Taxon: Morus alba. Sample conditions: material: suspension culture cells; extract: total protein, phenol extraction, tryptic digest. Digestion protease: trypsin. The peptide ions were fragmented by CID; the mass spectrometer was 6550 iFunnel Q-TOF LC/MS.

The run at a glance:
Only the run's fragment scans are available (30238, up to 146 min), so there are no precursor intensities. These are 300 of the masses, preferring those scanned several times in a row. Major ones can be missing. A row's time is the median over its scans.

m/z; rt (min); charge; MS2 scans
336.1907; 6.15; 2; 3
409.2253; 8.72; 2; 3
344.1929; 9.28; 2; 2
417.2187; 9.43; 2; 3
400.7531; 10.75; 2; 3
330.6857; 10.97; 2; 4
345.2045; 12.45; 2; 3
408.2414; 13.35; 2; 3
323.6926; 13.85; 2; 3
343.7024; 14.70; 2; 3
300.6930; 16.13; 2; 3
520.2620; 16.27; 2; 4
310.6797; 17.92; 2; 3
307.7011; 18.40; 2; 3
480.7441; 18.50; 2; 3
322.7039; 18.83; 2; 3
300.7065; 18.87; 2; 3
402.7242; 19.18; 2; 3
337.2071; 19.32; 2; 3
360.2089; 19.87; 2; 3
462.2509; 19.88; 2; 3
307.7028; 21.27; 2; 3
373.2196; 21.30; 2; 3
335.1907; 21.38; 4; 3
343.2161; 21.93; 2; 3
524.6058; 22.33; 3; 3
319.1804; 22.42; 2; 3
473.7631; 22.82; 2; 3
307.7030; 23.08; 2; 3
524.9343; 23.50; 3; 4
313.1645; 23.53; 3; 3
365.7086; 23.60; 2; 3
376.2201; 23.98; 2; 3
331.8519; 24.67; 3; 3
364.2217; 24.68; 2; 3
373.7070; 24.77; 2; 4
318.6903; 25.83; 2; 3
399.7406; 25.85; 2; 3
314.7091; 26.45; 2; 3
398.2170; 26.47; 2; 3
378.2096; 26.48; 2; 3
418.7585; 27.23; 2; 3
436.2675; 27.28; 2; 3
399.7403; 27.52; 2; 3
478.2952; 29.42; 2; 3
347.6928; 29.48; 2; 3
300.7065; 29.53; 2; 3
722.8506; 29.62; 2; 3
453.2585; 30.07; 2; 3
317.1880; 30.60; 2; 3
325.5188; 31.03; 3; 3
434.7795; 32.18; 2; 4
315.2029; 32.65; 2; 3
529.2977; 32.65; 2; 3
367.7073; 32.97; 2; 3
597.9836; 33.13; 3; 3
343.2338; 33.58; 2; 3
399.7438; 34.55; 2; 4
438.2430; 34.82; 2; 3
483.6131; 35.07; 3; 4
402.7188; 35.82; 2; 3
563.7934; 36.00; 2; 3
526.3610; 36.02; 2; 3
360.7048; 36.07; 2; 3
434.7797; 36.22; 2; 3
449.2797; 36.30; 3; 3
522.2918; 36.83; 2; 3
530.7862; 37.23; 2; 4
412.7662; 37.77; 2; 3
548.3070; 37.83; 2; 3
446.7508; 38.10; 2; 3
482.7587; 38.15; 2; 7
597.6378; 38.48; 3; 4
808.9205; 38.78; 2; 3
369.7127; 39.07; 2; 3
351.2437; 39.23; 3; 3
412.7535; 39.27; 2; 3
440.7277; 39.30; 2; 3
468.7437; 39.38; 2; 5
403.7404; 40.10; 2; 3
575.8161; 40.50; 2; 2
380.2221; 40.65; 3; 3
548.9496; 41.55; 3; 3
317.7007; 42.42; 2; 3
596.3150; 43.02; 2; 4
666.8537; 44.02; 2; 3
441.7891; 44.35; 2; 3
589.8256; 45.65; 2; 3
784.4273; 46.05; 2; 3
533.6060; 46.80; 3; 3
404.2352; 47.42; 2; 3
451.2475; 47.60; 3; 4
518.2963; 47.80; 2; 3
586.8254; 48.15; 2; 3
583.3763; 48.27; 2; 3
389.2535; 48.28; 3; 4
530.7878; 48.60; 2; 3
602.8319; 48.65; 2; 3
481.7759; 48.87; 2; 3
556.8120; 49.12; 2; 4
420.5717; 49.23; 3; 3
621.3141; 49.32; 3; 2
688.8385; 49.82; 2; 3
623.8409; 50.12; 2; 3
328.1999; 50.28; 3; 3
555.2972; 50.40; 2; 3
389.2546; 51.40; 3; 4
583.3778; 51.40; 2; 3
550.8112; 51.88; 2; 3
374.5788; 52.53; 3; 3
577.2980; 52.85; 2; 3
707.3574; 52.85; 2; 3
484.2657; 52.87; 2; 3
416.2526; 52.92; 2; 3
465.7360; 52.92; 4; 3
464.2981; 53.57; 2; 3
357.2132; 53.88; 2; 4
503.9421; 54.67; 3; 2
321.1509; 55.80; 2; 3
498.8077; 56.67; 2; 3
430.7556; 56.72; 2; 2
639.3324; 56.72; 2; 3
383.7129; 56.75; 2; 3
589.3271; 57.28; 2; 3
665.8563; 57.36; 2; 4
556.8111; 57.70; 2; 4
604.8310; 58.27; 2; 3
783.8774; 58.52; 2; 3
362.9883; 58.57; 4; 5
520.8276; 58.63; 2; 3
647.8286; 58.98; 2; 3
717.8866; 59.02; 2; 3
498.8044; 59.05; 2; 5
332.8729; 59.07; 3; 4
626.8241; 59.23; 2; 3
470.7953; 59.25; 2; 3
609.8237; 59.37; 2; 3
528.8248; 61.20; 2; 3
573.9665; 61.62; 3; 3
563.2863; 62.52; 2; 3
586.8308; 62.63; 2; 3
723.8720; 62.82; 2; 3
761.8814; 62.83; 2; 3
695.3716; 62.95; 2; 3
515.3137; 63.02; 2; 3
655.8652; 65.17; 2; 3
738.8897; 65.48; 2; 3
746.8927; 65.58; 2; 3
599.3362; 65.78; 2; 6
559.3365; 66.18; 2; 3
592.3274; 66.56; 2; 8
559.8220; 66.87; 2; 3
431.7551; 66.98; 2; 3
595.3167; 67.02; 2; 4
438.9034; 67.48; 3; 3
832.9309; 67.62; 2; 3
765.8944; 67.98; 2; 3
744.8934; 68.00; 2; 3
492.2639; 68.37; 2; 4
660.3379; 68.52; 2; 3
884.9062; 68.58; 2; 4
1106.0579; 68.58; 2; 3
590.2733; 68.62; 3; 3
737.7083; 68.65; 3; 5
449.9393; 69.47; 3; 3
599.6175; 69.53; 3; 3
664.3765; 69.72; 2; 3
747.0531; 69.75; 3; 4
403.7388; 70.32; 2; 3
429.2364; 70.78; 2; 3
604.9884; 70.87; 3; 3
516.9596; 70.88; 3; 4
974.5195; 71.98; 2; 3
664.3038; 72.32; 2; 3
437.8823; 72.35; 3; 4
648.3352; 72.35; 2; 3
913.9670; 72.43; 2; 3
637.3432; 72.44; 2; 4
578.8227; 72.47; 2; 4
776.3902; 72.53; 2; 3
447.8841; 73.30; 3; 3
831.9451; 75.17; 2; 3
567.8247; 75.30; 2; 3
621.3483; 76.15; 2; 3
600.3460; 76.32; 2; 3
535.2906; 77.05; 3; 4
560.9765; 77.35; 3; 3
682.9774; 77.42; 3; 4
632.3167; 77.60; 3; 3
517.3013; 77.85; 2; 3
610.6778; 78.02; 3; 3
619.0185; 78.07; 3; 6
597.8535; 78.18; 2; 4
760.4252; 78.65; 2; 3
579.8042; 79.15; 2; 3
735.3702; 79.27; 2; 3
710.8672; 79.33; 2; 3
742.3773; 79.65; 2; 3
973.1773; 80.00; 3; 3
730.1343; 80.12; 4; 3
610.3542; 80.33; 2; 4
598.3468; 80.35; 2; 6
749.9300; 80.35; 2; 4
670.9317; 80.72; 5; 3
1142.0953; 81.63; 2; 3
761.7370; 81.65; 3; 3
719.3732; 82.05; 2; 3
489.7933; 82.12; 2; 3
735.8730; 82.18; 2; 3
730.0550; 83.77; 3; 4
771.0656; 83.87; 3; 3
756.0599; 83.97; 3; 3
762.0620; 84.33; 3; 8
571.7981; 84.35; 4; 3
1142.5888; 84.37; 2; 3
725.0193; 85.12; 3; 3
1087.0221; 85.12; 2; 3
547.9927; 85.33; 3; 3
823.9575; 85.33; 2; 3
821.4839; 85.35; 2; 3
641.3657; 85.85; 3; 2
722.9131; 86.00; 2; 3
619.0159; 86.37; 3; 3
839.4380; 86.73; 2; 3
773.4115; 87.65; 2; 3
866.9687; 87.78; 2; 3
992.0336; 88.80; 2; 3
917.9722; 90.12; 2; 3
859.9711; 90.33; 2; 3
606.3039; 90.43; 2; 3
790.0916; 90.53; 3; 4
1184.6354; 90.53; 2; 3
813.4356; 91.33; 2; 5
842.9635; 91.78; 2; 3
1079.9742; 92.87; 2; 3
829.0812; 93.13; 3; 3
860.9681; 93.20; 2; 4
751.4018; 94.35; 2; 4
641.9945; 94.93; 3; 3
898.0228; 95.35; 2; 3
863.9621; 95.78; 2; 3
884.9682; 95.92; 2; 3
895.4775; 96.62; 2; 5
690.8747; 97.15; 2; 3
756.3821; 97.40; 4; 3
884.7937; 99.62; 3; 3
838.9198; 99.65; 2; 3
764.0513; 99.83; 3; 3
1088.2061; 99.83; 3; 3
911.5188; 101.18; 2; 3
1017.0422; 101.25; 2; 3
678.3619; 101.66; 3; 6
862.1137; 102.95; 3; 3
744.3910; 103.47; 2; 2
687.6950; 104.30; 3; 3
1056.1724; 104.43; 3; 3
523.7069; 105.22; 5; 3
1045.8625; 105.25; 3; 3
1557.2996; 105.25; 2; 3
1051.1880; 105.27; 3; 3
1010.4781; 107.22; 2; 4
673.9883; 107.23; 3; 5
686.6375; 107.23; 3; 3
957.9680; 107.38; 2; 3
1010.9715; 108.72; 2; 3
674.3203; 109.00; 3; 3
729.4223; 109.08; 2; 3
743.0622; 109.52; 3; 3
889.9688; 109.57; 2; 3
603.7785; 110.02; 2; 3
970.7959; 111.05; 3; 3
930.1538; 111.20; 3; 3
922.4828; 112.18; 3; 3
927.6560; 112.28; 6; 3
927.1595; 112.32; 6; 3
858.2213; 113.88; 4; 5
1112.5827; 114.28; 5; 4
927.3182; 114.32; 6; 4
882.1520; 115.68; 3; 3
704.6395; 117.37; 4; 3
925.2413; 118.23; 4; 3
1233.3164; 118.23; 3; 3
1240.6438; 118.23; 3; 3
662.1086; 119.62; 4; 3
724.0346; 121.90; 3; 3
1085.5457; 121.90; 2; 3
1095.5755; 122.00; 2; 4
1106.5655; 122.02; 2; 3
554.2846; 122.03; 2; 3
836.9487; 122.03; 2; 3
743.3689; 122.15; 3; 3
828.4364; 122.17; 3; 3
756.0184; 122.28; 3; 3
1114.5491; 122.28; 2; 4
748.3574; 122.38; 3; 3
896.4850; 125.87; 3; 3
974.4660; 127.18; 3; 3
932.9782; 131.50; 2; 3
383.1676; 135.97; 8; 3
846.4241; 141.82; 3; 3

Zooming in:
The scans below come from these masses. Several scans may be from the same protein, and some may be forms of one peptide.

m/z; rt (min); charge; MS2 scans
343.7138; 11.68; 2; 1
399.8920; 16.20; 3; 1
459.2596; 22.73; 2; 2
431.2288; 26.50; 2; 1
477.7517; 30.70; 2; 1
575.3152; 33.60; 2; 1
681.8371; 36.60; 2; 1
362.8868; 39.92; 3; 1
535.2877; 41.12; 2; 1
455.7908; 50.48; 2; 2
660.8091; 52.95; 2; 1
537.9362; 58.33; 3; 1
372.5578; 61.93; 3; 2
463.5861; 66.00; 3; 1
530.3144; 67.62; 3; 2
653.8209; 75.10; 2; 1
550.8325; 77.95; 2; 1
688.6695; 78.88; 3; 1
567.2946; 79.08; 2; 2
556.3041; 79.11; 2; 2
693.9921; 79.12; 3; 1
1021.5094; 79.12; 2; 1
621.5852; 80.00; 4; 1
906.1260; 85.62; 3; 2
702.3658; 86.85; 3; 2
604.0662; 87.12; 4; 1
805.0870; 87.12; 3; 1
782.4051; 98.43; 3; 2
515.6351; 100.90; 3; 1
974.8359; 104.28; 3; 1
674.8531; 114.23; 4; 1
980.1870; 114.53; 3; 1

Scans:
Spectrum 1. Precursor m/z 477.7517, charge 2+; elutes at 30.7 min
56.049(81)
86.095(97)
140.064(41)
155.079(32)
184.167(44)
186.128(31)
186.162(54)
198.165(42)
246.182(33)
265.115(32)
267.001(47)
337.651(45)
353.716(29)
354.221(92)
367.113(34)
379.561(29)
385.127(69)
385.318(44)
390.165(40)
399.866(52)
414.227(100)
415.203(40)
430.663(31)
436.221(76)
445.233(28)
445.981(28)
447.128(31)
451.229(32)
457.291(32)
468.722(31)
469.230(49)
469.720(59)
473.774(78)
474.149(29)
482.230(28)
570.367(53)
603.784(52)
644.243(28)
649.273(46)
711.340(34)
Potential peptides:
- C(cam)SHLGRPK (good, 95%)
From: Phosphoglycerate kinase (L484_003013, W9QWX1, Morus notabilis)
What each peak is: 86.095 imm L/I; 354.221 y6²⁺; 385.127 b3; 457.291 y4; 711.340 b6

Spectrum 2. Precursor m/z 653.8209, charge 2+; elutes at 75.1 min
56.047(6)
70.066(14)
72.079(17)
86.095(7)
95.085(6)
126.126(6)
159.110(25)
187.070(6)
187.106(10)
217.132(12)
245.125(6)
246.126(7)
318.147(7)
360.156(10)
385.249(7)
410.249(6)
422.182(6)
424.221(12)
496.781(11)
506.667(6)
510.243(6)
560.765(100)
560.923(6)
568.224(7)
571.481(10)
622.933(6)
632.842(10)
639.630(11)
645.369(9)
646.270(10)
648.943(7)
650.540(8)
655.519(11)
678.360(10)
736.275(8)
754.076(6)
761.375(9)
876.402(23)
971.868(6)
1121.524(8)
Potential peptides:
- SVPFDMGGMPLR (fair, 80%)
- something unlisted (speculative, 20%)
From: Polyadenylate-binding protein (L484_027495, W9RY32, Morus notabilis), if the peptide is right
What each peak is: 70.066 imm P; 72.079 imm V; 86.095 imm L/I; 159.110 a2; 187.106 b2; 217.132 int. PF-CO; 245.125 int. PF; 360.156 int. PFD; 560.765 y10²⁺; 761.375 y7; 876.402 y8

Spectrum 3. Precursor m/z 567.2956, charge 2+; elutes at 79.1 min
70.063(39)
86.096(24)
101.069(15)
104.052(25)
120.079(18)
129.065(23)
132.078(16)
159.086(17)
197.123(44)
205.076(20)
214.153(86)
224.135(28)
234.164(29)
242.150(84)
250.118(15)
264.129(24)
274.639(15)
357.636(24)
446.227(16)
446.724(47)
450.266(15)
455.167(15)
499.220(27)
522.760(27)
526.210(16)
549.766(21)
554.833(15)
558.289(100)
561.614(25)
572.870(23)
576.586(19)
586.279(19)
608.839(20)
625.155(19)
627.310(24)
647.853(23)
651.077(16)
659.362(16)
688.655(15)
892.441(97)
Potential peptides: no confident match

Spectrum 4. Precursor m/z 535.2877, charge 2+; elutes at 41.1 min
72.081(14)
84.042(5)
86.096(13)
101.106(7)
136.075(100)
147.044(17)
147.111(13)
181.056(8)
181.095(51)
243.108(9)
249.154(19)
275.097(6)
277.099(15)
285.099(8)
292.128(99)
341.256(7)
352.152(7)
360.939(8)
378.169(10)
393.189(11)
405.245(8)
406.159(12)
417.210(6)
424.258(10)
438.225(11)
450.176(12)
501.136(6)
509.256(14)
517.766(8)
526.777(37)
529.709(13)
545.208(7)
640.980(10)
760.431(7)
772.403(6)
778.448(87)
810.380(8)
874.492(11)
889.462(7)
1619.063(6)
Potential peptides:
- YQGANLYIK (good, 90%)
From: Polyadenylate-binding protein (L484_027495, W9RY32, Morus notabilis)
What each peak is: 86.096 imm L/I; 101.106 imm K; 136.075 imm Y; 147.111 y1; 243.108 int. GAN; 275.097 b2-NH3; 292.128 b2; 526.777 precursor-NH3²⁺; 778.448 y7; 810.380 b7; 889.462 y8-NH3

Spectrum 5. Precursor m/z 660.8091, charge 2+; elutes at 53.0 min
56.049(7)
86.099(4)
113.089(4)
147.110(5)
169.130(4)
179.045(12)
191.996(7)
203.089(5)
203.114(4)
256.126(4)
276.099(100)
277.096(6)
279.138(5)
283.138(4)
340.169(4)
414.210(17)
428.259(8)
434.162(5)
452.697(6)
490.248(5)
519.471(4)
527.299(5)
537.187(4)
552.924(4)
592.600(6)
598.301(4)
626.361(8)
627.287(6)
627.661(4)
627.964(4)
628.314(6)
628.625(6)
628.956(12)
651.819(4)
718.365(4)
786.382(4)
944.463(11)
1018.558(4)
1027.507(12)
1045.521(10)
Potential peptides:
- YHLLVC(cam)GTTPC(cam) (firm, 99%)
From: NADH dehydrogenase [ubiquinone] flavoprotein 2 (L484_025727, W9R3Y3, Morus notabilis)
What each peak is: 86.099 imm L/I; 179.045 y1; 276.099 y2; 414.210 b3; 527.299 b4; 626.361 b5; 786.382 b6; 944.463 b8; 1027.507 b9-H2O; 1045.521 b9

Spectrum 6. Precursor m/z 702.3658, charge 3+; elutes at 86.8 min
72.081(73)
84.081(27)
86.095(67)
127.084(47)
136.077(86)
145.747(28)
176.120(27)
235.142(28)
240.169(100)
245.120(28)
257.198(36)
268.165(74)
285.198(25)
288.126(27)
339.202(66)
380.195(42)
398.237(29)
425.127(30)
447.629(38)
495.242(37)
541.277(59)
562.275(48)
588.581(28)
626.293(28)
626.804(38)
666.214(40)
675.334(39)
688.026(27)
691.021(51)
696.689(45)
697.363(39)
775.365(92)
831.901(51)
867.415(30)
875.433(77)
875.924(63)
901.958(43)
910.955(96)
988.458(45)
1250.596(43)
Potential peptides:
- K(carb)LASLAEVYVNDAFGTAHR (good, 90%)
From: Phosphoglycerate kinase (L484_003013, W9QWX1, Morus notabilis)
What each peak is: 72.081 imm V; 86.095 imm L/I; 136.077 imm Y; 257.198 a2; 268.165 b2-NH3; 339.202 b3-NH3; 380.195 y7²⁺; 541.277 y5; 675.334 y12²⁺; 696.689 precursor-NH3³⁺; 775.365 y14²⁺; 831.901 y15²⁺; 875.433 y16²⁺; 901.958 y17-H2O²⁺; 910.955 y17²⁺; 988.458 y9; 1250.596 y11

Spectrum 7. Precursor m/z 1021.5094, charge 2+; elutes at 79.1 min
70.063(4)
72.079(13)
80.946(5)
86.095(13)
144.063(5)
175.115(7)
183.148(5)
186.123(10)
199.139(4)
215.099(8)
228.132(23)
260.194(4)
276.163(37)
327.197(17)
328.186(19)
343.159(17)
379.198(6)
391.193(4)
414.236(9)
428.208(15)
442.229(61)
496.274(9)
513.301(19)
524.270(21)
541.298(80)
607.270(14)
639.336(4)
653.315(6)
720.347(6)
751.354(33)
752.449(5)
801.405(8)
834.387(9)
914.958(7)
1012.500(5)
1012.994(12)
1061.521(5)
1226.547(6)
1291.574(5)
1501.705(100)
Potential peptides:
- VDLNVPLDDNLNITDDTR (firm, 99%)
From: Phosphoglycerate kinase (L484_003013, W9QWX1, Morus notabilis)
What each peak is: 70.063 imm P; 72.079 imm V; 86.095 imm L/I; 215.099 b2; 228.132 int. LN; 276.163 y2; 328.186 b3; 343.159 int. DLN; 391.193 y3; 414.236 a4; 442.229 b4; 513.301 a5; 524.270 b5-NH3; 541.298 b5; 607.270 y5; 720.347 y6; 751.354 y13²⁺; 834.387 y7; 1012.500 precursor-H2O²⁺; 1012.994 precursor-NH3²⁺; 1061.521 y9; 1291.574 y11; 1501.705 y13

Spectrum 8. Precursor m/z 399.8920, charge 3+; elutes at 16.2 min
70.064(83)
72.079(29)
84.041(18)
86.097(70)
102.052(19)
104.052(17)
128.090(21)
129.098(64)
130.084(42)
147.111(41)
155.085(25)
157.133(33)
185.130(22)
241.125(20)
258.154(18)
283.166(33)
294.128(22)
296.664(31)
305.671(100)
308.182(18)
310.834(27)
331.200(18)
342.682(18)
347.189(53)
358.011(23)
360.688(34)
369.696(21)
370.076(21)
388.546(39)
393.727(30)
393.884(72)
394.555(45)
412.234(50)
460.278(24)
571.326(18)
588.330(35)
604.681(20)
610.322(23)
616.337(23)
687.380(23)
Potential peptides:
- TGRPPTKTDPK (fair, 70%)
- something unlisted (speculative, 30%)
From: Lipoxygenase (L484_000759, W9RJG5, Morus notabilis), if the peptide is right
What each peak is: 70.064 imm P; 130.084 y1-NH3; 147.111 y1; 296.664 b6-H2O²⁺; 305.671 b6²⁺; 393.727 y7²⁺; 393.884 precursor-H2O³⁺; 412.234 b4; 588.330 y5; 610.322 b6

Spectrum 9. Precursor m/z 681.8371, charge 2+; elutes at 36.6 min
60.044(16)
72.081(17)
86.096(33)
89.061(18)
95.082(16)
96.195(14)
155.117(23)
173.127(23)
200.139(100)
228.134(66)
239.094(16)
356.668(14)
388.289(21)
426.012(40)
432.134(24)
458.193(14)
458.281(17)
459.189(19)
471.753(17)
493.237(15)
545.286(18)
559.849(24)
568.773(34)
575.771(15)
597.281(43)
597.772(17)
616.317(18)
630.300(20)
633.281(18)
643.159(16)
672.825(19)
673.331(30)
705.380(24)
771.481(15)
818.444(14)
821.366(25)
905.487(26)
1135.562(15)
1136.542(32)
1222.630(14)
Potential peptides:
- NLDDSISDDKLK (good, 90%)
From: Polyadenylate-binding protein (L484_027495, W9RY32, Morus notabilis)
What each peak is: 60.044 imm S; 86.096 imm L/I; 200.139 a2; 228.134 b2; 388.289 y3; 458.193 b4; 616.317 y11-NH3²⁺; 672.825 precursor-H2O²⁺; 673.331 precursor-NH3²⁺; 705.380 y6; 905.487 y8; 1135.562 y10

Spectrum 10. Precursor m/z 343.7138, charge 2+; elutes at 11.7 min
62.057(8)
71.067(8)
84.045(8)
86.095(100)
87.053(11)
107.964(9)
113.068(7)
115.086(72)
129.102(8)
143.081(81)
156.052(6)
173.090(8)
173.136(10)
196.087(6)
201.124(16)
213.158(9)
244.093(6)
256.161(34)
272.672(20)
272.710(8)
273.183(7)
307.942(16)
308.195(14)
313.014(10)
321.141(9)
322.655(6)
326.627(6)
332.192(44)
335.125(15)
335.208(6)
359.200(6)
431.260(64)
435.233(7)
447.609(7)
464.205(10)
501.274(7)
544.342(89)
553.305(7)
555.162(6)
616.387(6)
Potential peptides:
- AAIVGGAK (good, 90%)
From: Phosphoglycerate kinase (L484_003013, W9QWX1, Morus notabilis)
What each peak is: 86.095 imm L/I; 115.086 a2; 129.102 y1-H2O; 143.081 b2; 201.124 y2-NH3; 213.158 int. IV; 256.161 b3; 272.672 y6²⁺; 308.195 y7²⁺; 332.192 y4; 431.260 y5; 544.342 y6

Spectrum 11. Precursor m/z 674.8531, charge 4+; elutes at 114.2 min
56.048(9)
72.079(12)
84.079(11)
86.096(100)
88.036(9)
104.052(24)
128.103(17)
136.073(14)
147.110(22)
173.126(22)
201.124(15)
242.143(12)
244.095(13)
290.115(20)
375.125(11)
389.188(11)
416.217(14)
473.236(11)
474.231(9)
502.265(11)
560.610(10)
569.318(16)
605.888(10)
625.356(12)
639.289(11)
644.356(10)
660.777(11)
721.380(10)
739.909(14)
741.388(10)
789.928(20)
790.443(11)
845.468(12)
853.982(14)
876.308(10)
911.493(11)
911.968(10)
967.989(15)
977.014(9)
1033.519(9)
Potential peptides:
- VTGMLLEMDQTEVLHLLESPEALK (good, 90%)
From: Polyadenylate-binding protein (L484_027495, W9RY32, Morus notabilis)
What each peak is: 72.079 imm V; 86.096 imm L/I; 104.052 imm M; 173.126 a2; 201.124 b2; 244.095 int. DQ; 290.115 int. TGM; 389.188 b4; 502.265 b5; 625.356 y11²⁺; 644.356 y6; 789.928 y14²⁺; 845.468 y15-NH3²⁺; 853.982 y15²⁺; 911.493 y16²⁺; 967.989 y17-H2O²⁺; 977.014 y17²⁺

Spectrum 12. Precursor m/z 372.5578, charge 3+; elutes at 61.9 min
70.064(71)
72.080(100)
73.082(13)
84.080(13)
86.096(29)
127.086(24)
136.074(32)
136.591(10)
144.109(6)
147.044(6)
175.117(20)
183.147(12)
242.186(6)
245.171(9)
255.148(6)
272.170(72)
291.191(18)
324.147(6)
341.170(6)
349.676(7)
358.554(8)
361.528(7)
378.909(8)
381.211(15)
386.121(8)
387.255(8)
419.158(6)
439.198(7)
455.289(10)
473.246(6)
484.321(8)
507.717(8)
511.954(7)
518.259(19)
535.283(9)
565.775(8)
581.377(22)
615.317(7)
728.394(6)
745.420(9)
Potential peptides:
- YSLK(carb)PLVPR (tentative, 55%)
- (carb)-YSLKPLVPR (speculative, 30%)
The doubt is over which residue is modified.
From: Phosphoglycerate kinase (L484_003013, W9QWX1, Morus notabilis)
What each peak is for the first candidate: 70.064 imm P; 72.080 imm V; 86.096 imm L/I; 136.074 imm Y; 136.591 y2²⁺; 175.117 y1; 255.148 y2-NH3; 272.170 y2; 291.191 y5²⁺; 484.321 y4; 518.259 b4-NH3; 535.283 b4; 581.377 y5; 615.317 b5-NH3; 728.394 b6-NH3; 745.420 b6

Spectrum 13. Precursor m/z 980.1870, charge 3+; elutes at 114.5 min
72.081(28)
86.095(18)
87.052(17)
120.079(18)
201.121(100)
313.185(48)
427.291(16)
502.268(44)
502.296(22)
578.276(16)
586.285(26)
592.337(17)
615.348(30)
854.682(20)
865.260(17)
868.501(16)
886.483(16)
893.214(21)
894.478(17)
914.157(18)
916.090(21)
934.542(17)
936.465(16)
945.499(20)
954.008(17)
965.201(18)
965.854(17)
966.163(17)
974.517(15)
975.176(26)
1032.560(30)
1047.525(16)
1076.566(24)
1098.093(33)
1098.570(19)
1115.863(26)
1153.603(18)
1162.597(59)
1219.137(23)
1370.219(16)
Potential peptides:
- VTGMLLEMDQTEVLHLLESPEALKAK(carb) (speculative, 35%)
- something unlisted (fair, 65%)
From: Polyadenylate-binding protein (L484_027495, W9RY32, Morus notabilis), if the peptide is right
What each peak is: 72.081 imm V; 86.095 imm L/I; 201.121 b2; 502.268 b5; 615.348 b6; 868.501 y8-H2O; 886.483 y8; 974.517 precursor-NH3³⁺; 1032.560 y18²⁺; 1098.093 y19²⁺; 1153.603 y20-H2O²⁺; 1162.597 y20²⁺; 1219.137 y21²⁺

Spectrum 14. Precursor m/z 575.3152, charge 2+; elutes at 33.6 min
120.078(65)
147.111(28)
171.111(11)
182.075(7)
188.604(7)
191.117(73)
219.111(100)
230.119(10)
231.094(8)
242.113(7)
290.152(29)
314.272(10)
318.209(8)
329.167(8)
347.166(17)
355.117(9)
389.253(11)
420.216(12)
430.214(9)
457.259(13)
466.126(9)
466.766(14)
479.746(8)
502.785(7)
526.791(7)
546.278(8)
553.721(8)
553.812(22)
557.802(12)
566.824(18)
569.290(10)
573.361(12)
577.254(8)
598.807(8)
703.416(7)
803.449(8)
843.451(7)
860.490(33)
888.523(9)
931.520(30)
Potential peptides:
- FAAGTEAIAK(carb)K (good, 90%)
From: Phosphoglycerate kinase (L484_003013, W9QWX1, Morus notabilis)
What each peak is: 120.078 imm F; 147.111 y1; 191.117 a2; 219.111 b2; 231.094 int. TE; 290.152 b3; 318.209 y2; 329.167 b4-H2O; 347.166 b4; 389.253 y3; 430.214 b5-H2O; 457.259 y9-H2O²⁺; 573.361 y5; 577.254 b6; 803.449 y7; 843.451 y8-NH3; 860.490 y8; 931.520 y9

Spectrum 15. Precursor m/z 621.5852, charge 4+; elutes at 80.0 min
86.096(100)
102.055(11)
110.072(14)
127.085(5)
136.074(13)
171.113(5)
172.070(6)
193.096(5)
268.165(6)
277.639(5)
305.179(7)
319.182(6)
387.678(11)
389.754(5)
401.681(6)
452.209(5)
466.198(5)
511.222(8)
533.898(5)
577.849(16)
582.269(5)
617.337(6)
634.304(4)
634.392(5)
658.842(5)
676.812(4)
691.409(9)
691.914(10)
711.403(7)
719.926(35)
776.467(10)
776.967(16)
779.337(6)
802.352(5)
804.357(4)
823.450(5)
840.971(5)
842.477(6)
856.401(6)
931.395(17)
Potential peptides:
- LMHEAGYEIGNLDATLILQRPK isolated at M+1 (good, 90%)
From: 2-C-methyl-D-erythritol 2,4-cyclodiphosphate synthase (L484_006708, W9SB94, Morus notabilis)
What each peak is: 86.096 imm L/I; 102.055 imm E; 110.072 imm H; 136.074 imm Y; 171.113 int. IG; 172.070 int. GN; 401.681 b7²⁺; 466.198 b8²⁺; 577.849 y10²⁺; 582.269 b5; 634.392 y11²⁺; 691.409 y12²⁺; 691.914 y12²⁺ 13C; 711.403 y13-NH3²⁺; 719.926 y13²⁺; 776.467 y14²⁺; 776.967 y14²⁺ 13C; 802.352 b7; 840.971 y15²⁺; 856.401 b16-NH3²⁺; 931.395 b8

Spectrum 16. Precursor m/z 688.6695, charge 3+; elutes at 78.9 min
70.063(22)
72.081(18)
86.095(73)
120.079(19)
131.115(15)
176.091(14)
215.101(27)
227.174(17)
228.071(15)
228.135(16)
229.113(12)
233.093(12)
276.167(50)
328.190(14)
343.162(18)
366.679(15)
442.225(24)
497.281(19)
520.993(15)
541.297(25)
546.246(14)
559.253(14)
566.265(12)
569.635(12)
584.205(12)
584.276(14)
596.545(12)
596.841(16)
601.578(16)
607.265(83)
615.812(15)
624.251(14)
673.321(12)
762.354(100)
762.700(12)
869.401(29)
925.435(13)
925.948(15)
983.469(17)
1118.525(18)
Potential peptides:
- VDLNVPLDDNLNITDDTR with a sodium ion in place of a proton (+21.982 Da); the site is not settled (tentative, 40%)
- something unlisted (tentative, 60%)
From: Phosphoglycerate kinase (L484_003013, W9QWX1, Morus notabilis), if the peptide is right
What each peak is: 70.063 imm P; 72.081 imm V; 86.095 imm L/I; 215.101 b2; 228.135 int. LN; 276.167 y2; 328.190 b3; 343.162 int. DLN; 442.225 b4; 541.297 b5; 607.265 y5; 762.354 y13²⁺; 925.435 y16²⁺

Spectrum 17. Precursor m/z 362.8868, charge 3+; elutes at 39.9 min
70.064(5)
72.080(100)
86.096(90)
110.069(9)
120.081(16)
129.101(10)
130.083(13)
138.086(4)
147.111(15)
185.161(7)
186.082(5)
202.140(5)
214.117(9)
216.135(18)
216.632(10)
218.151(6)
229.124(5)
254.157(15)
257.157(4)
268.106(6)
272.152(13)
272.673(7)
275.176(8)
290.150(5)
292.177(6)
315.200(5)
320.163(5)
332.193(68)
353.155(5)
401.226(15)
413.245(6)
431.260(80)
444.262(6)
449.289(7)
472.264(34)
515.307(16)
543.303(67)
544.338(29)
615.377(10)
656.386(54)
Compared with scan 10, the neutral mass is about 400.23 Da heavier. Recurring here: that scan's y4, y5, y6 and y6²⁺. Moved by the same mass: scan 10's b2 to 543.303 (b5 here), b3 to 656.386 (b6 here).
Potential peptides:
- RPFAAIVGGAK (firm, 99%)
From: Phosphoglycerate kinase (L484_003013, W9QWX1, Morus notabilis)
What each peak is: 70.064 imm P; 72.080 imm V; 86.096 imm L/I; 120.081 imm F; 129.101 y1-H2O; 130.083 y1-NH3; 138.086 y3²⁺; 147.111 y1; 214.117 int. VGG; 216.135 y5²⁺; 218.151 y2; 254.157 b2; 272.152 b5²⁺; 272.673 y6²⁺; 275.176 y3; 290.150 int. FAA; 332.193 y4; 401.226 b3; 431.260 y5; 472.264 b4; 515.307 a5; 543.303 b5; 544.338 y6; 615.377 y7; 656.386 b6

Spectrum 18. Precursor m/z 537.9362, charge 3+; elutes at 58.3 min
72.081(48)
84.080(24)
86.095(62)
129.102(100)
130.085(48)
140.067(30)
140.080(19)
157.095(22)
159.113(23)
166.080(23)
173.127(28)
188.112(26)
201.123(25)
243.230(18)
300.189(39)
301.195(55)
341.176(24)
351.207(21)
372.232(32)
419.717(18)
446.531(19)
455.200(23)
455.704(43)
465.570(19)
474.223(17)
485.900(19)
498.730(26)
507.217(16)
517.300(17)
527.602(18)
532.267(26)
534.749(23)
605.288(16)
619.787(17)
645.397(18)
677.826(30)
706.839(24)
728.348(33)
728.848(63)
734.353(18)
Potential peptides:
- GVTTIIGGGDSVAAVEK and a calcium ion in place of two protons (+37.947 Da), position not fixed by the fragments (speculative, 30%)
- something unlisted (fair, 70%)
From: Phosphoglycerate kinase (L484_003013, W9QWX1, Morus notabilis), if the peptide is right
What each peak is: 72.081 imm V; 84.080 imm K-NH3; 86.095 imm L/I; 129.102 a2; 130.085 y1-NH3; 157.095 b2; 188.112 y3²⁺; 341.176 b4-H2O; 485.900 y15³⁺; 517.300 y5; 677.826 y14²⁺; 728.348 y15²⁺

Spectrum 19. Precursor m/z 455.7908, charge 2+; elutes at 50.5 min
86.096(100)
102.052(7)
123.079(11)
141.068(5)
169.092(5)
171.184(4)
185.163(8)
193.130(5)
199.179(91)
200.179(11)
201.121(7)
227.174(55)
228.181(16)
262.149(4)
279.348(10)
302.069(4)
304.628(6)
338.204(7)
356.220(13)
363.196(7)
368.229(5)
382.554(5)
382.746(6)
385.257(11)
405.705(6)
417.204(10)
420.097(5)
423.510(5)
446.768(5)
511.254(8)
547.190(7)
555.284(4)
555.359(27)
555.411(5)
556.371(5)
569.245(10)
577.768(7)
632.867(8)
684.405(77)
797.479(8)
Potential peptides:
- IIEVAPIR (tentative, 55%)
- something unlisted (tentative, 45%)
From: NADH dehydrogenase [ubiquinone] flavoprotein 2 (L484_025727, W9R3Y3, Morus notabilis), if the peptide is right
What each peak is: 86.096 imm L/I; 199.179 a2; 227.174 b2; 338.204 b3-H2O; 356.220 b3; 368.229 y3-NH3; 385.257 y3; 555.359 y5; 684.405 y6; 797.479 y7

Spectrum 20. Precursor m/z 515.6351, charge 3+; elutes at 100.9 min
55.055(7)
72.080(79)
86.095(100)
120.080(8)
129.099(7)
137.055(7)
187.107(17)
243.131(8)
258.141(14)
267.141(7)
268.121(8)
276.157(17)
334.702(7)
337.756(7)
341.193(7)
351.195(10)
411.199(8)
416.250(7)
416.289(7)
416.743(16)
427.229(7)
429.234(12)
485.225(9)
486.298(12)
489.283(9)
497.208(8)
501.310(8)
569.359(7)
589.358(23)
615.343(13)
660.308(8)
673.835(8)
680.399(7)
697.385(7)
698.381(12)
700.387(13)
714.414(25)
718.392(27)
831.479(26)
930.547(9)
Potential peptides:
- VSSK(carb)IGVIESLLEK (tentative, 40%)
- something unlisted (tentative, 60%)
From: Phosphoglycerate kinase (L484_003013, W9QWX1, Morus notabilis), if the peptide is right
What each peak is: 72.080 imm V; 86.095 imm L/I; 187.107 b2; 243.131 int. IE; 258.141 y2-H2O; 276.157 y2; 351.195 y6-NH3²⁺; 416.250 y7²⁺; 427.229 b4-H2O; 429.234 int. VIES; 589.358 y5; 615.343 b6; 697.385 b7-NH3; 700.387 y6-H2O; 714.414 b7; 718.392 y6; 831.479 y7; 930.547 y8

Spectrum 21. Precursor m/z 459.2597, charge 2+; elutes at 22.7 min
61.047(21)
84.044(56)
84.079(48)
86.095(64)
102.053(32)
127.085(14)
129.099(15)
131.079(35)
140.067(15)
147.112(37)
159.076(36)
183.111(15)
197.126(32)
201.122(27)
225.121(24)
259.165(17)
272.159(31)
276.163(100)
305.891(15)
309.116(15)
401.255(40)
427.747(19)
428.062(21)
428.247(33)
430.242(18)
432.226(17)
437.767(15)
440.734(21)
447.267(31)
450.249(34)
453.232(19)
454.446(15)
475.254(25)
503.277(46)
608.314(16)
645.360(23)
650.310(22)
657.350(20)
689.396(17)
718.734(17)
Potential peptides:
- EVELK(carb)TR (good, 90%)
From: Polyadenylate-binding protein (L484_027495, W9RY32, Morus notabilis)
What each peak is: 84.044 imm E-H2O; 86.095 imm L/I; 102.053 a1; 201.122 a2; 276.163 y2; 430.242 y3-NH3; 447.267 y3; 450.249 precursor-H2O²⁺; 453.232 b4-H2O; 689.396 y5

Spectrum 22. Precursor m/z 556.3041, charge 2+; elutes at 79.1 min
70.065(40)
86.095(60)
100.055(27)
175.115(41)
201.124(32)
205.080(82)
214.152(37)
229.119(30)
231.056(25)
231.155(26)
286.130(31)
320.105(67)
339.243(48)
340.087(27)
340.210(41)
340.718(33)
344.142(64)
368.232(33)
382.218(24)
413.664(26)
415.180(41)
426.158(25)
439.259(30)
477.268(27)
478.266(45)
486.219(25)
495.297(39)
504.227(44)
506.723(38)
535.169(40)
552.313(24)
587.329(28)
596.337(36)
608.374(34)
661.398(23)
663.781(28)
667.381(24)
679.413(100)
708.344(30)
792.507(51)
Potential peptides:
- QLPGVLALDDA (firm, 99%)
From: Phosphoglycerate kinase (L484_003013, W9QWX1, Morus notabilis)
What each peak is: 70.065 imm P; 86.095 imm L/I; 201.124 int. LD-CO; 205.080 y2; 214.152 a2; 229.119 int. LD; 320.105 y3; 344.142 int. LDD; 415.180 y4-H2O; 478.266 b5-NH3; 486.219 y5-H2O; 495.297 b5; 504.227 y5; 608.374 b6; 661.398 b7-H2O; 679.413 b7; 792.507 b8

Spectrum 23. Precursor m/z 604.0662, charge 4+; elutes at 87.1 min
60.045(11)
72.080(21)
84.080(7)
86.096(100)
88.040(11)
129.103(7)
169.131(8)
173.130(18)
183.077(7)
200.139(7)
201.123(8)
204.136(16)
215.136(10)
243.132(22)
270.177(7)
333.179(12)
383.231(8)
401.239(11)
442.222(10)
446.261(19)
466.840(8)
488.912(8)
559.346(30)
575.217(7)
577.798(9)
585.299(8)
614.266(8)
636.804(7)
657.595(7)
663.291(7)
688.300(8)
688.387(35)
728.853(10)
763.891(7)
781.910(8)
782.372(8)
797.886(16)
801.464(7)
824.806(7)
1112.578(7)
Potential peptides:
- VGLADK(carb)MSHISTGGGASLELLEGK (speculative, 30%)
- something unlisted (fair, 70%)
From: Phosphoglycerate kinase (L484_003013, W9QWX1, Morus notabilis), if the peptide is right
What each peak is: 60.045 imm S; 72.080 imm V; 84.080 imm K-NH3; 86.096 imm L/I; 88.040 imm D; 129.103 a2; 173.130 int. IS-CO; 201.123 int. IS; 204.136 y2; 243.132 int. LE; 270.177 b3; 333.179 y3; 401.239 y7²⁺; 446.261 y4; 559.346 y5; 688.387 y6; 797.886 b17-H2O²⁺; 801.464 y7; 1112.578 y12-H2O

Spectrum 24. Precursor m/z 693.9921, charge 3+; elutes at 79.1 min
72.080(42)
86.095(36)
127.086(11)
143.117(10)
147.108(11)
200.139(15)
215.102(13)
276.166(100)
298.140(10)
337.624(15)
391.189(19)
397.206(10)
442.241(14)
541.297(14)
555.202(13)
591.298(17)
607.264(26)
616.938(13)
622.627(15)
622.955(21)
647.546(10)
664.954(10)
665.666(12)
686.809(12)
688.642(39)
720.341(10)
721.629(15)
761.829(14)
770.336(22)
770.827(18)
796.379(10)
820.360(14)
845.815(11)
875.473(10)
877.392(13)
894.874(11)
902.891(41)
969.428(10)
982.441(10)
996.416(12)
Potential peptides:
- VDLNVPLDDNLNITDDTR + a potassium ion in place of a proton (+37.956 Da) (site open) (tentative, 40%)
- something unlisted (tentative, 60%)
From: Phosphoglycerate kinase (L484_003013, W9QWX1, Morus notabilis), if the peptide is right
What each peak is: 72.080 imm V; 86.095 imm L/I; 215.102 b2; 276.166 y2; 391.189 y3; 541.297 b5; 607.264 y5; 622.627 y16³⁺; 761.829 y13-NH3²⁺; 770.336 y13²⁺; 982.441 y17-NH3²⁺

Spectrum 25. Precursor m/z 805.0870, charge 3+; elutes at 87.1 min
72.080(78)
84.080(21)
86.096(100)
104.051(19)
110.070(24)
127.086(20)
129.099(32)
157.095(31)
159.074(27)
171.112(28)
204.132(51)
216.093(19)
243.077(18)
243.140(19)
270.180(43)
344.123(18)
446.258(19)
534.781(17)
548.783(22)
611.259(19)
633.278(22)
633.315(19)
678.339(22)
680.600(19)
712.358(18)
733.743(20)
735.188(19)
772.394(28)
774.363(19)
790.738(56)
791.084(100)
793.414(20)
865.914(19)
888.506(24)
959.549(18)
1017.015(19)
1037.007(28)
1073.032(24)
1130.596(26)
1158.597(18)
Potential peptides:
- VGLADK(carb)MSHISTGGGASLELLEGK (speculative, 35%)
- something unlisted (fair, 65%)
From: Phosphoglycerate kinase (L484_003013, W9QWX1, Morus notabilis), if the peptide is right
What each peak is: 72.080 imm V; 84.080 imm K-NH3; 86.096 imm L/I; 104.051 imm M; 110.070 imm H; 129.099 a2; 157.095 b2; 159.074 int. TG; 171.112 int. GL; 204.132 y2; 270.180 b3; 446.258 y4; 633.315 b12-H2O²⁺; 888.506 y8; 959.549 y9; 1037.007 y20²⁺; 1130.596 y12

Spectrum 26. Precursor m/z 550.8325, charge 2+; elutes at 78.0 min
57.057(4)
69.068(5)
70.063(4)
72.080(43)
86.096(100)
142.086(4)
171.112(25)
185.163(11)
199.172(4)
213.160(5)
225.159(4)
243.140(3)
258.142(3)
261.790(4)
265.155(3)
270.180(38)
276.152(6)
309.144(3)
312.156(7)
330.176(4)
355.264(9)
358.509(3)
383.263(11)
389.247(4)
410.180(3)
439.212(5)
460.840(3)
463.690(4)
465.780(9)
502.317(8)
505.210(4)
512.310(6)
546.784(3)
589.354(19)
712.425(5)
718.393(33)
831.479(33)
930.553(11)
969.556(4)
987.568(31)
Potential peptides:
- IGVIESLLEK (firm, 99%)
From: Phosphoglycerate kinase (L484_003013, W9QWX1, Morus notabilis)
What each peak is: 72.080 imm V; 86.096 imm L/I; 171.112 b2; 185.163 int. VI-CO; 213.160 int. VI; 258.142 y2-H2O; 270.180 b3; 276.152 y2; 383.263 b4; 389.247 y3; 465.780 y8²⁺; 502.317 y4; 512.310 b5; 589.354 y5; 712.425 b7; 718.393 y6; 831.479 y7; 930.553 y8; 969.556 y9-H2O; 987.568 y9

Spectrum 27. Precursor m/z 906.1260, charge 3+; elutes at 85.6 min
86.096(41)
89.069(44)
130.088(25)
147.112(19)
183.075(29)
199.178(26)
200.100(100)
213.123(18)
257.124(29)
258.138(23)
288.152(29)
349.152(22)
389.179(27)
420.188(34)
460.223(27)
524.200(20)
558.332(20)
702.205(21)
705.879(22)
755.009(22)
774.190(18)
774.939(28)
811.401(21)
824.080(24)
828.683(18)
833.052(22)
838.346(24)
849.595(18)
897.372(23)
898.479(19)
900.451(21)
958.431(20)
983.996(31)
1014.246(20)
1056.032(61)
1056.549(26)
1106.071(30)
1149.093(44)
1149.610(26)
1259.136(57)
Potential peptides:
- AQGYSVGSSLVEEDKYDLATTLLEK (good, 90%)
From: Phosphoglycerate kinase (L484_003013, W9QWX1, Morus notabilis)
What each peak is: 86.096 imm L/I; 130.088 y1-NH3; 147.112 y1; 183.075 b2-NH3; 200.100 b2; 257.124 b3; 288.152 int. SSL; 349.152 int. QGY; 420.188 b4; 900.451 precursor-NH3³⁺; 983.996 y17²⁺; 1056.032 y19²⁺; 1149.093 y21²⁺; 1149.610 y10-NH3; 1259.136 y23²⁺

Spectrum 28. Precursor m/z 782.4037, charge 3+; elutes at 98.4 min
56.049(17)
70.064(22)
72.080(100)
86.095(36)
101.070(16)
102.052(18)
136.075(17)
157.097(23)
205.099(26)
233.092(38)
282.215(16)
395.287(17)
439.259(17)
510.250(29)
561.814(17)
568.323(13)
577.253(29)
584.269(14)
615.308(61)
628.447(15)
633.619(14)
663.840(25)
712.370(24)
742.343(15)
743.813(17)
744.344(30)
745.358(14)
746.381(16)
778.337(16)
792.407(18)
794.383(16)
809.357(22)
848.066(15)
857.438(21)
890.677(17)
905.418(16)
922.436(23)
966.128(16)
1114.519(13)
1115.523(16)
Potential peptides:
- TMLGENLYPLVEQLEPDNAAK (good, 90%)
From: Polyadenylate-binding protein (L484_027495, W9RY32, Morus notabilis)
What each peak is: 70.064 imm P; 72.080 imm V; 86.095 imm L/I; 101.070 imm Q; 136.075 imm Y; 205.099 a2; 233.092 b2; 615.308 y6; 663.840 y12²⁺; 712.370 y13²⁺; 742.343 b7-NH3; 744.344 y7; 857.438 y8; 905.418 b8-NH3; 922.436 b8; 1114.519 y10; 1115.523 b10-NH3

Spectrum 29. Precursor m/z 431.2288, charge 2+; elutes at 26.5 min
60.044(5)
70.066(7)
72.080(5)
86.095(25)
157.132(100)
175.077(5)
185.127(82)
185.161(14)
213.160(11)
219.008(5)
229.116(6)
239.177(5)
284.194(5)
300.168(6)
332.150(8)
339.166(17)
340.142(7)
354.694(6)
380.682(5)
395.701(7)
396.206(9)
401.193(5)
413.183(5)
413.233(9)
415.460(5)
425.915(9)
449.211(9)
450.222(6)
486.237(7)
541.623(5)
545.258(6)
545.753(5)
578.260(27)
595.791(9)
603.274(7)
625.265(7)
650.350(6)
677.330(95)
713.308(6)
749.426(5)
Potential peptides:
- ALVEMNGK (fair, 80%)
- something unlisted (speculative, 20%)
From: Polyadenylate-binding protein (L484_027495, W9RY32, Morus notabilis), if the peptide is right
What each peak is: 72.080 imm V; 86.095 imm L/I; 157.132 a2; 185.127 b2; 185.161 int. LV-CO; 213.160 int. LV; 229.116 int. VE; 284.194 b3; 339.166 y6²⁺; 395.701 y7²⁺; 413.233 b4; 449.211 y4; 578.260 y5; 677.330 y6

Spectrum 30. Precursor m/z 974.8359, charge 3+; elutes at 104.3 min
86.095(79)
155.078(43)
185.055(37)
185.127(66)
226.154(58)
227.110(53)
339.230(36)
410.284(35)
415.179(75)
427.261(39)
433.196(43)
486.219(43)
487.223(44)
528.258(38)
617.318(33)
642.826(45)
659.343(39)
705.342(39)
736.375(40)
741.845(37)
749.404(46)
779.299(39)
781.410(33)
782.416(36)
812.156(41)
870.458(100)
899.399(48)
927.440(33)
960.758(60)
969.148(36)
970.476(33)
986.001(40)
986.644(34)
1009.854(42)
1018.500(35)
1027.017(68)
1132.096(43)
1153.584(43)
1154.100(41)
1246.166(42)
Potential peptides:
- MSHISTGGGASLELLEGK(carb)QLPGVLALDDA (speculative, 35%)
- something unlisted (fair, 65%)
From: Phosphoglycerate kinase (L484_003013, W9QWX1, Morus notabilis), if the peptide is right
What each peak is: 86.095 imm L/I; 415.179 y4-H2O; 433.196 y4; 486.219 y5-H2O; 617.318 y6; 782.416 y15-H2O²⁺; 870.458 y9; 899.399 b10; 969.148 precursor-NH3³⁺; 970.476 b19²⁺; 1018.500 b20-NH3²⁺; 1027.017 b20²⁺; 1153.584 b23²⁺

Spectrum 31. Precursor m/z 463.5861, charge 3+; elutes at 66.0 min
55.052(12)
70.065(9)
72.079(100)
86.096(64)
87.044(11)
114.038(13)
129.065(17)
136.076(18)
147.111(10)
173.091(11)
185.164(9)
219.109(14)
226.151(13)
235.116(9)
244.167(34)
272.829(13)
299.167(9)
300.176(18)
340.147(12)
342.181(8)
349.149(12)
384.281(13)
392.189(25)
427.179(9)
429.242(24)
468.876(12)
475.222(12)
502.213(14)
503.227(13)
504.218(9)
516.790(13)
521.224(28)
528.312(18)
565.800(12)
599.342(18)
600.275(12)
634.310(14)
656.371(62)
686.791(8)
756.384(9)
Potential peptides:
- ELDYLVGAVANPK (firm, 99%)
From: Phosphoglycerate kinase (L484_003013, W9QWX1, Morus notabilis)
What each peak is: 70.065 imm P; 72.079 imm V; 86.096 imm L/I; 129.065 int. GA; 136.076 imm Y; 147.111 y1; 244.167 y2; 300.176 y6²⁺; 340.147 b3-H2O; 429.242 y4; 521.224 b4; 528.312 y5; 599.342 y6; 634.310 b5; 656.371 y7

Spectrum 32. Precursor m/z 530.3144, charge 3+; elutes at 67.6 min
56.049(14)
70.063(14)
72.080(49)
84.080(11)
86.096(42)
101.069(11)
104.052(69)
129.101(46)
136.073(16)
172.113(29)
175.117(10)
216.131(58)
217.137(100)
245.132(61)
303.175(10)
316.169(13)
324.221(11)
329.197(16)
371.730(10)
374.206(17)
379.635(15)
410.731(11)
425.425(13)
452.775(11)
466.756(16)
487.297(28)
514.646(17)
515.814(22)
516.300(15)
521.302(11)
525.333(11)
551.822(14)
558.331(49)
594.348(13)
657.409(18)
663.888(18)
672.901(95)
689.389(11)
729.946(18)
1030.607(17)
Potential peptides:
- MIVSKPLYVALAQR (firm, 99%)
From: Polyadenylate-binding protein (L484_027495, W9RY32, Morus notabilis)
What each peak is: 70.063 imm P; 72.080 imm V; 84.080 imm K-NH3; 86.096 imm L/I; 104.052 imm M; 136.073 imm Y; 175.117 y1; 217.137 a2; 245.132 b2; 303.175 y2; 374.206 int. PLY; 410.731 y7²⁺; 487.297 y4; 515.814 y9²⁺; 516.300 b9²⁺; 551.822 b10²⁺; 558.331 y5; 657.409 y6; 663.888 y12-H2O²⁺; 672.901 y12²⁺; 1030.607 y9

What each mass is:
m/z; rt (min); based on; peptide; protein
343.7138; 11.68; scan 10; AAIVGGAK; Phosphoglycerate kinase (W9QWX1)
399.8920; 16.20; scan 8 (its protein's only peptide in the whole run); TGRPPTKTDPK (uncertain); Lipoxygenase (W9RJG5), if the peptide is right (rests on one peptide)
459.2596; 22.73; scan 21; EVELK(carb)TR; Polyadenylate-binding protein (W9RY32)
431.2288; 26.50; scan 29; ALVEMNGK (uncertain); Polyadenylate-binding protein (W9RY32), if the peptide is right
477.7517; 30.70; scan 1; C(cam)SHLGRPK; Phosphoglycerate kinase (W9QWX1)
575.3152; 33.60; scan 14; FAAGTEAIAK(carb)K; Phosphoglycerate kinase (W9QWX1)
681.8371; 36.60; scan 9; NLDDSISDDKLK; Polyadenylate-binding protein (W9RY32)
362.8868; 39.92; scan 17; RPFAAIVGGAK; Phosphoglycerate kinase (W9QWX1)
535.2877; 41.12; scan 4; YQGANLYIK; Polyadenylate-binding protein (W9RY32)
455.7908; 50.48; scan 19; IIEVAPIR (uncertain); NADH dehydrogenase [ubiquinone] flavoprotein 2 (W9R3Y3), if the peptide is right
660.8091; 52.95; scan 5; YHLLVC(cam)GTTPC(cam); NADH dehydrogenase [ubiquinone] flavoprotein 2 (W9R3Y3)
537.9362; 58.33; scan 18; GVTTIIGGGDSVAAVEK plus a calcium ion in place of two protons (+37.947 Da), site not determined (only a guess); Phosphoglycerate kinase (W9QWX1), if the peptide is right
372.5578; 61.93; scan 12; YSLK(carb)PLVPR (site uncertain); Phosphoglycerate kinase (W9QWX1)
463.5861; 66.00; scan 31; ELDYLVGAVANPK; Phosphoglycerate kinase (W9QWX1)
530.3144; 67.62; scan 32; MIVSKPLYVALAQR; Polyadenylate-binding protein (W9RY32)
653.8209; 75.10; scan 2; SVPFDMGGMPLR (uncertain); Polyadenylate-binding protein (W9RY32), if the peptide is right
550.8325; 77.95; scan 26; IGVIESLLEK; Phosphoglycerate kinase (W9QWX1)
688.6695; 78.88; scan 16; VDLNVPLDDNLNITDDTR plus a sodium ion in place of a proton (+21.982 Da), site not determined (only a guess); Phosphoglycerate kinase (W9QWX1), if the peptide is right
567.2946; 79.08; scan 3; unknown; -
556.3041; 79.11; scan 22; QLPGVLALDDA; Phosphoglycerate kinase (W9QWX1)
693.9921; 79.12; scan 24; VDLNVPLDDNLNITDDTR with a potassium ion in place of a proton (+37.956 Da); the site is not settled (only a guess); Phosphoglycerate kinase (W9QWX1), if the peptide is right
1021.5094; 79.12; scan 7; VDLNVPLDDNLNITDDTR; Phosphoglycerate kinase (W9QWX1)
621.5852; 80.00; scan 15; LMHEAGYEIGNLDATLILQRPK isolated at M+1; 2-C-methyl-D-erythritol 2,4-cyclodiphosphate synthase (W9SB94)
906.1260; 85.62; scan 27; AQGYSVGSSLVEEDKYDLATTLLEK; Phosphoglycerate kinase (W9QWX1)
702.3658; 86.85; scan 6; K(carb)LASLAEVYVNDAFGTAHR; Phosphoglycerate kinase (W9QWX1)
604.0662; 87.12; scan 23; VGLADK(carb)MSHISTGGGASLELLEGK (only a guess); Phosphoglycerate kinase (W9QWX1), if the peptide is right
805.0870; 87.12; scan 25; VGLADK(carb)MSHISTGGGASLELLEGK (only a guess); Phosphoglycerate kinase (W9QWX1), if the peptide is right
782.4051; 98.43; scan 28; TMLGENLYPLVEQLEPDNAAK; Polyadenylate-binding protein (W9RY32)
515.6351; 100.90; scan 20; VSSK(carb)IGVIESLLEK (only a guess); Phosphoglycerate kinase (W9QWX1), if the peptide is right
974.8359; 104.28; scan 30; MSHISTGGGASLELLEGK(carb)QLPGVLALDDA (only a guess); Phosphoglycerate kinase (W9QWX1), if the peptide is right
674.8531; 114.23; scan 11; VTGMLLEMDQTEVLHLLESPEALK; Polyadenylate-binding protein (W9RY32)
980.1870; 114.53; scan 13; VTGMLLEMDQTEVLHLLESPEALKAK(carb) (only a guess); Polyadenylate-binding protein (W9RY32), if the peptide is right

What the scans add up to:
- Scans 1, 6, 7, 10, 12, 14, 17, 22, 26, 27 and 31: 11 peptides of Phosphoglycerate kinase (L484_003013, W9QWX1, Morus notabilis). These scans cover residues 24-41, 62-69, 75-83, 137-155, 179-202, 207-216, 233-257, 332-342 and 391-401 of its 401 residues. Scans 16, 18, 20, 23, 24, 25 and 30 may belong here too.
- Scans 4, 9, 11, 21, 28 and 32: 6 peptides of Polyadenylate-binding protein (L484_027495, W9RY32, Morus notabilis). These scans cover residues 291-297, 309-329, 376-389 and 570-614 of its 651 residues. Scans 2, 13 and 29 may belong here too.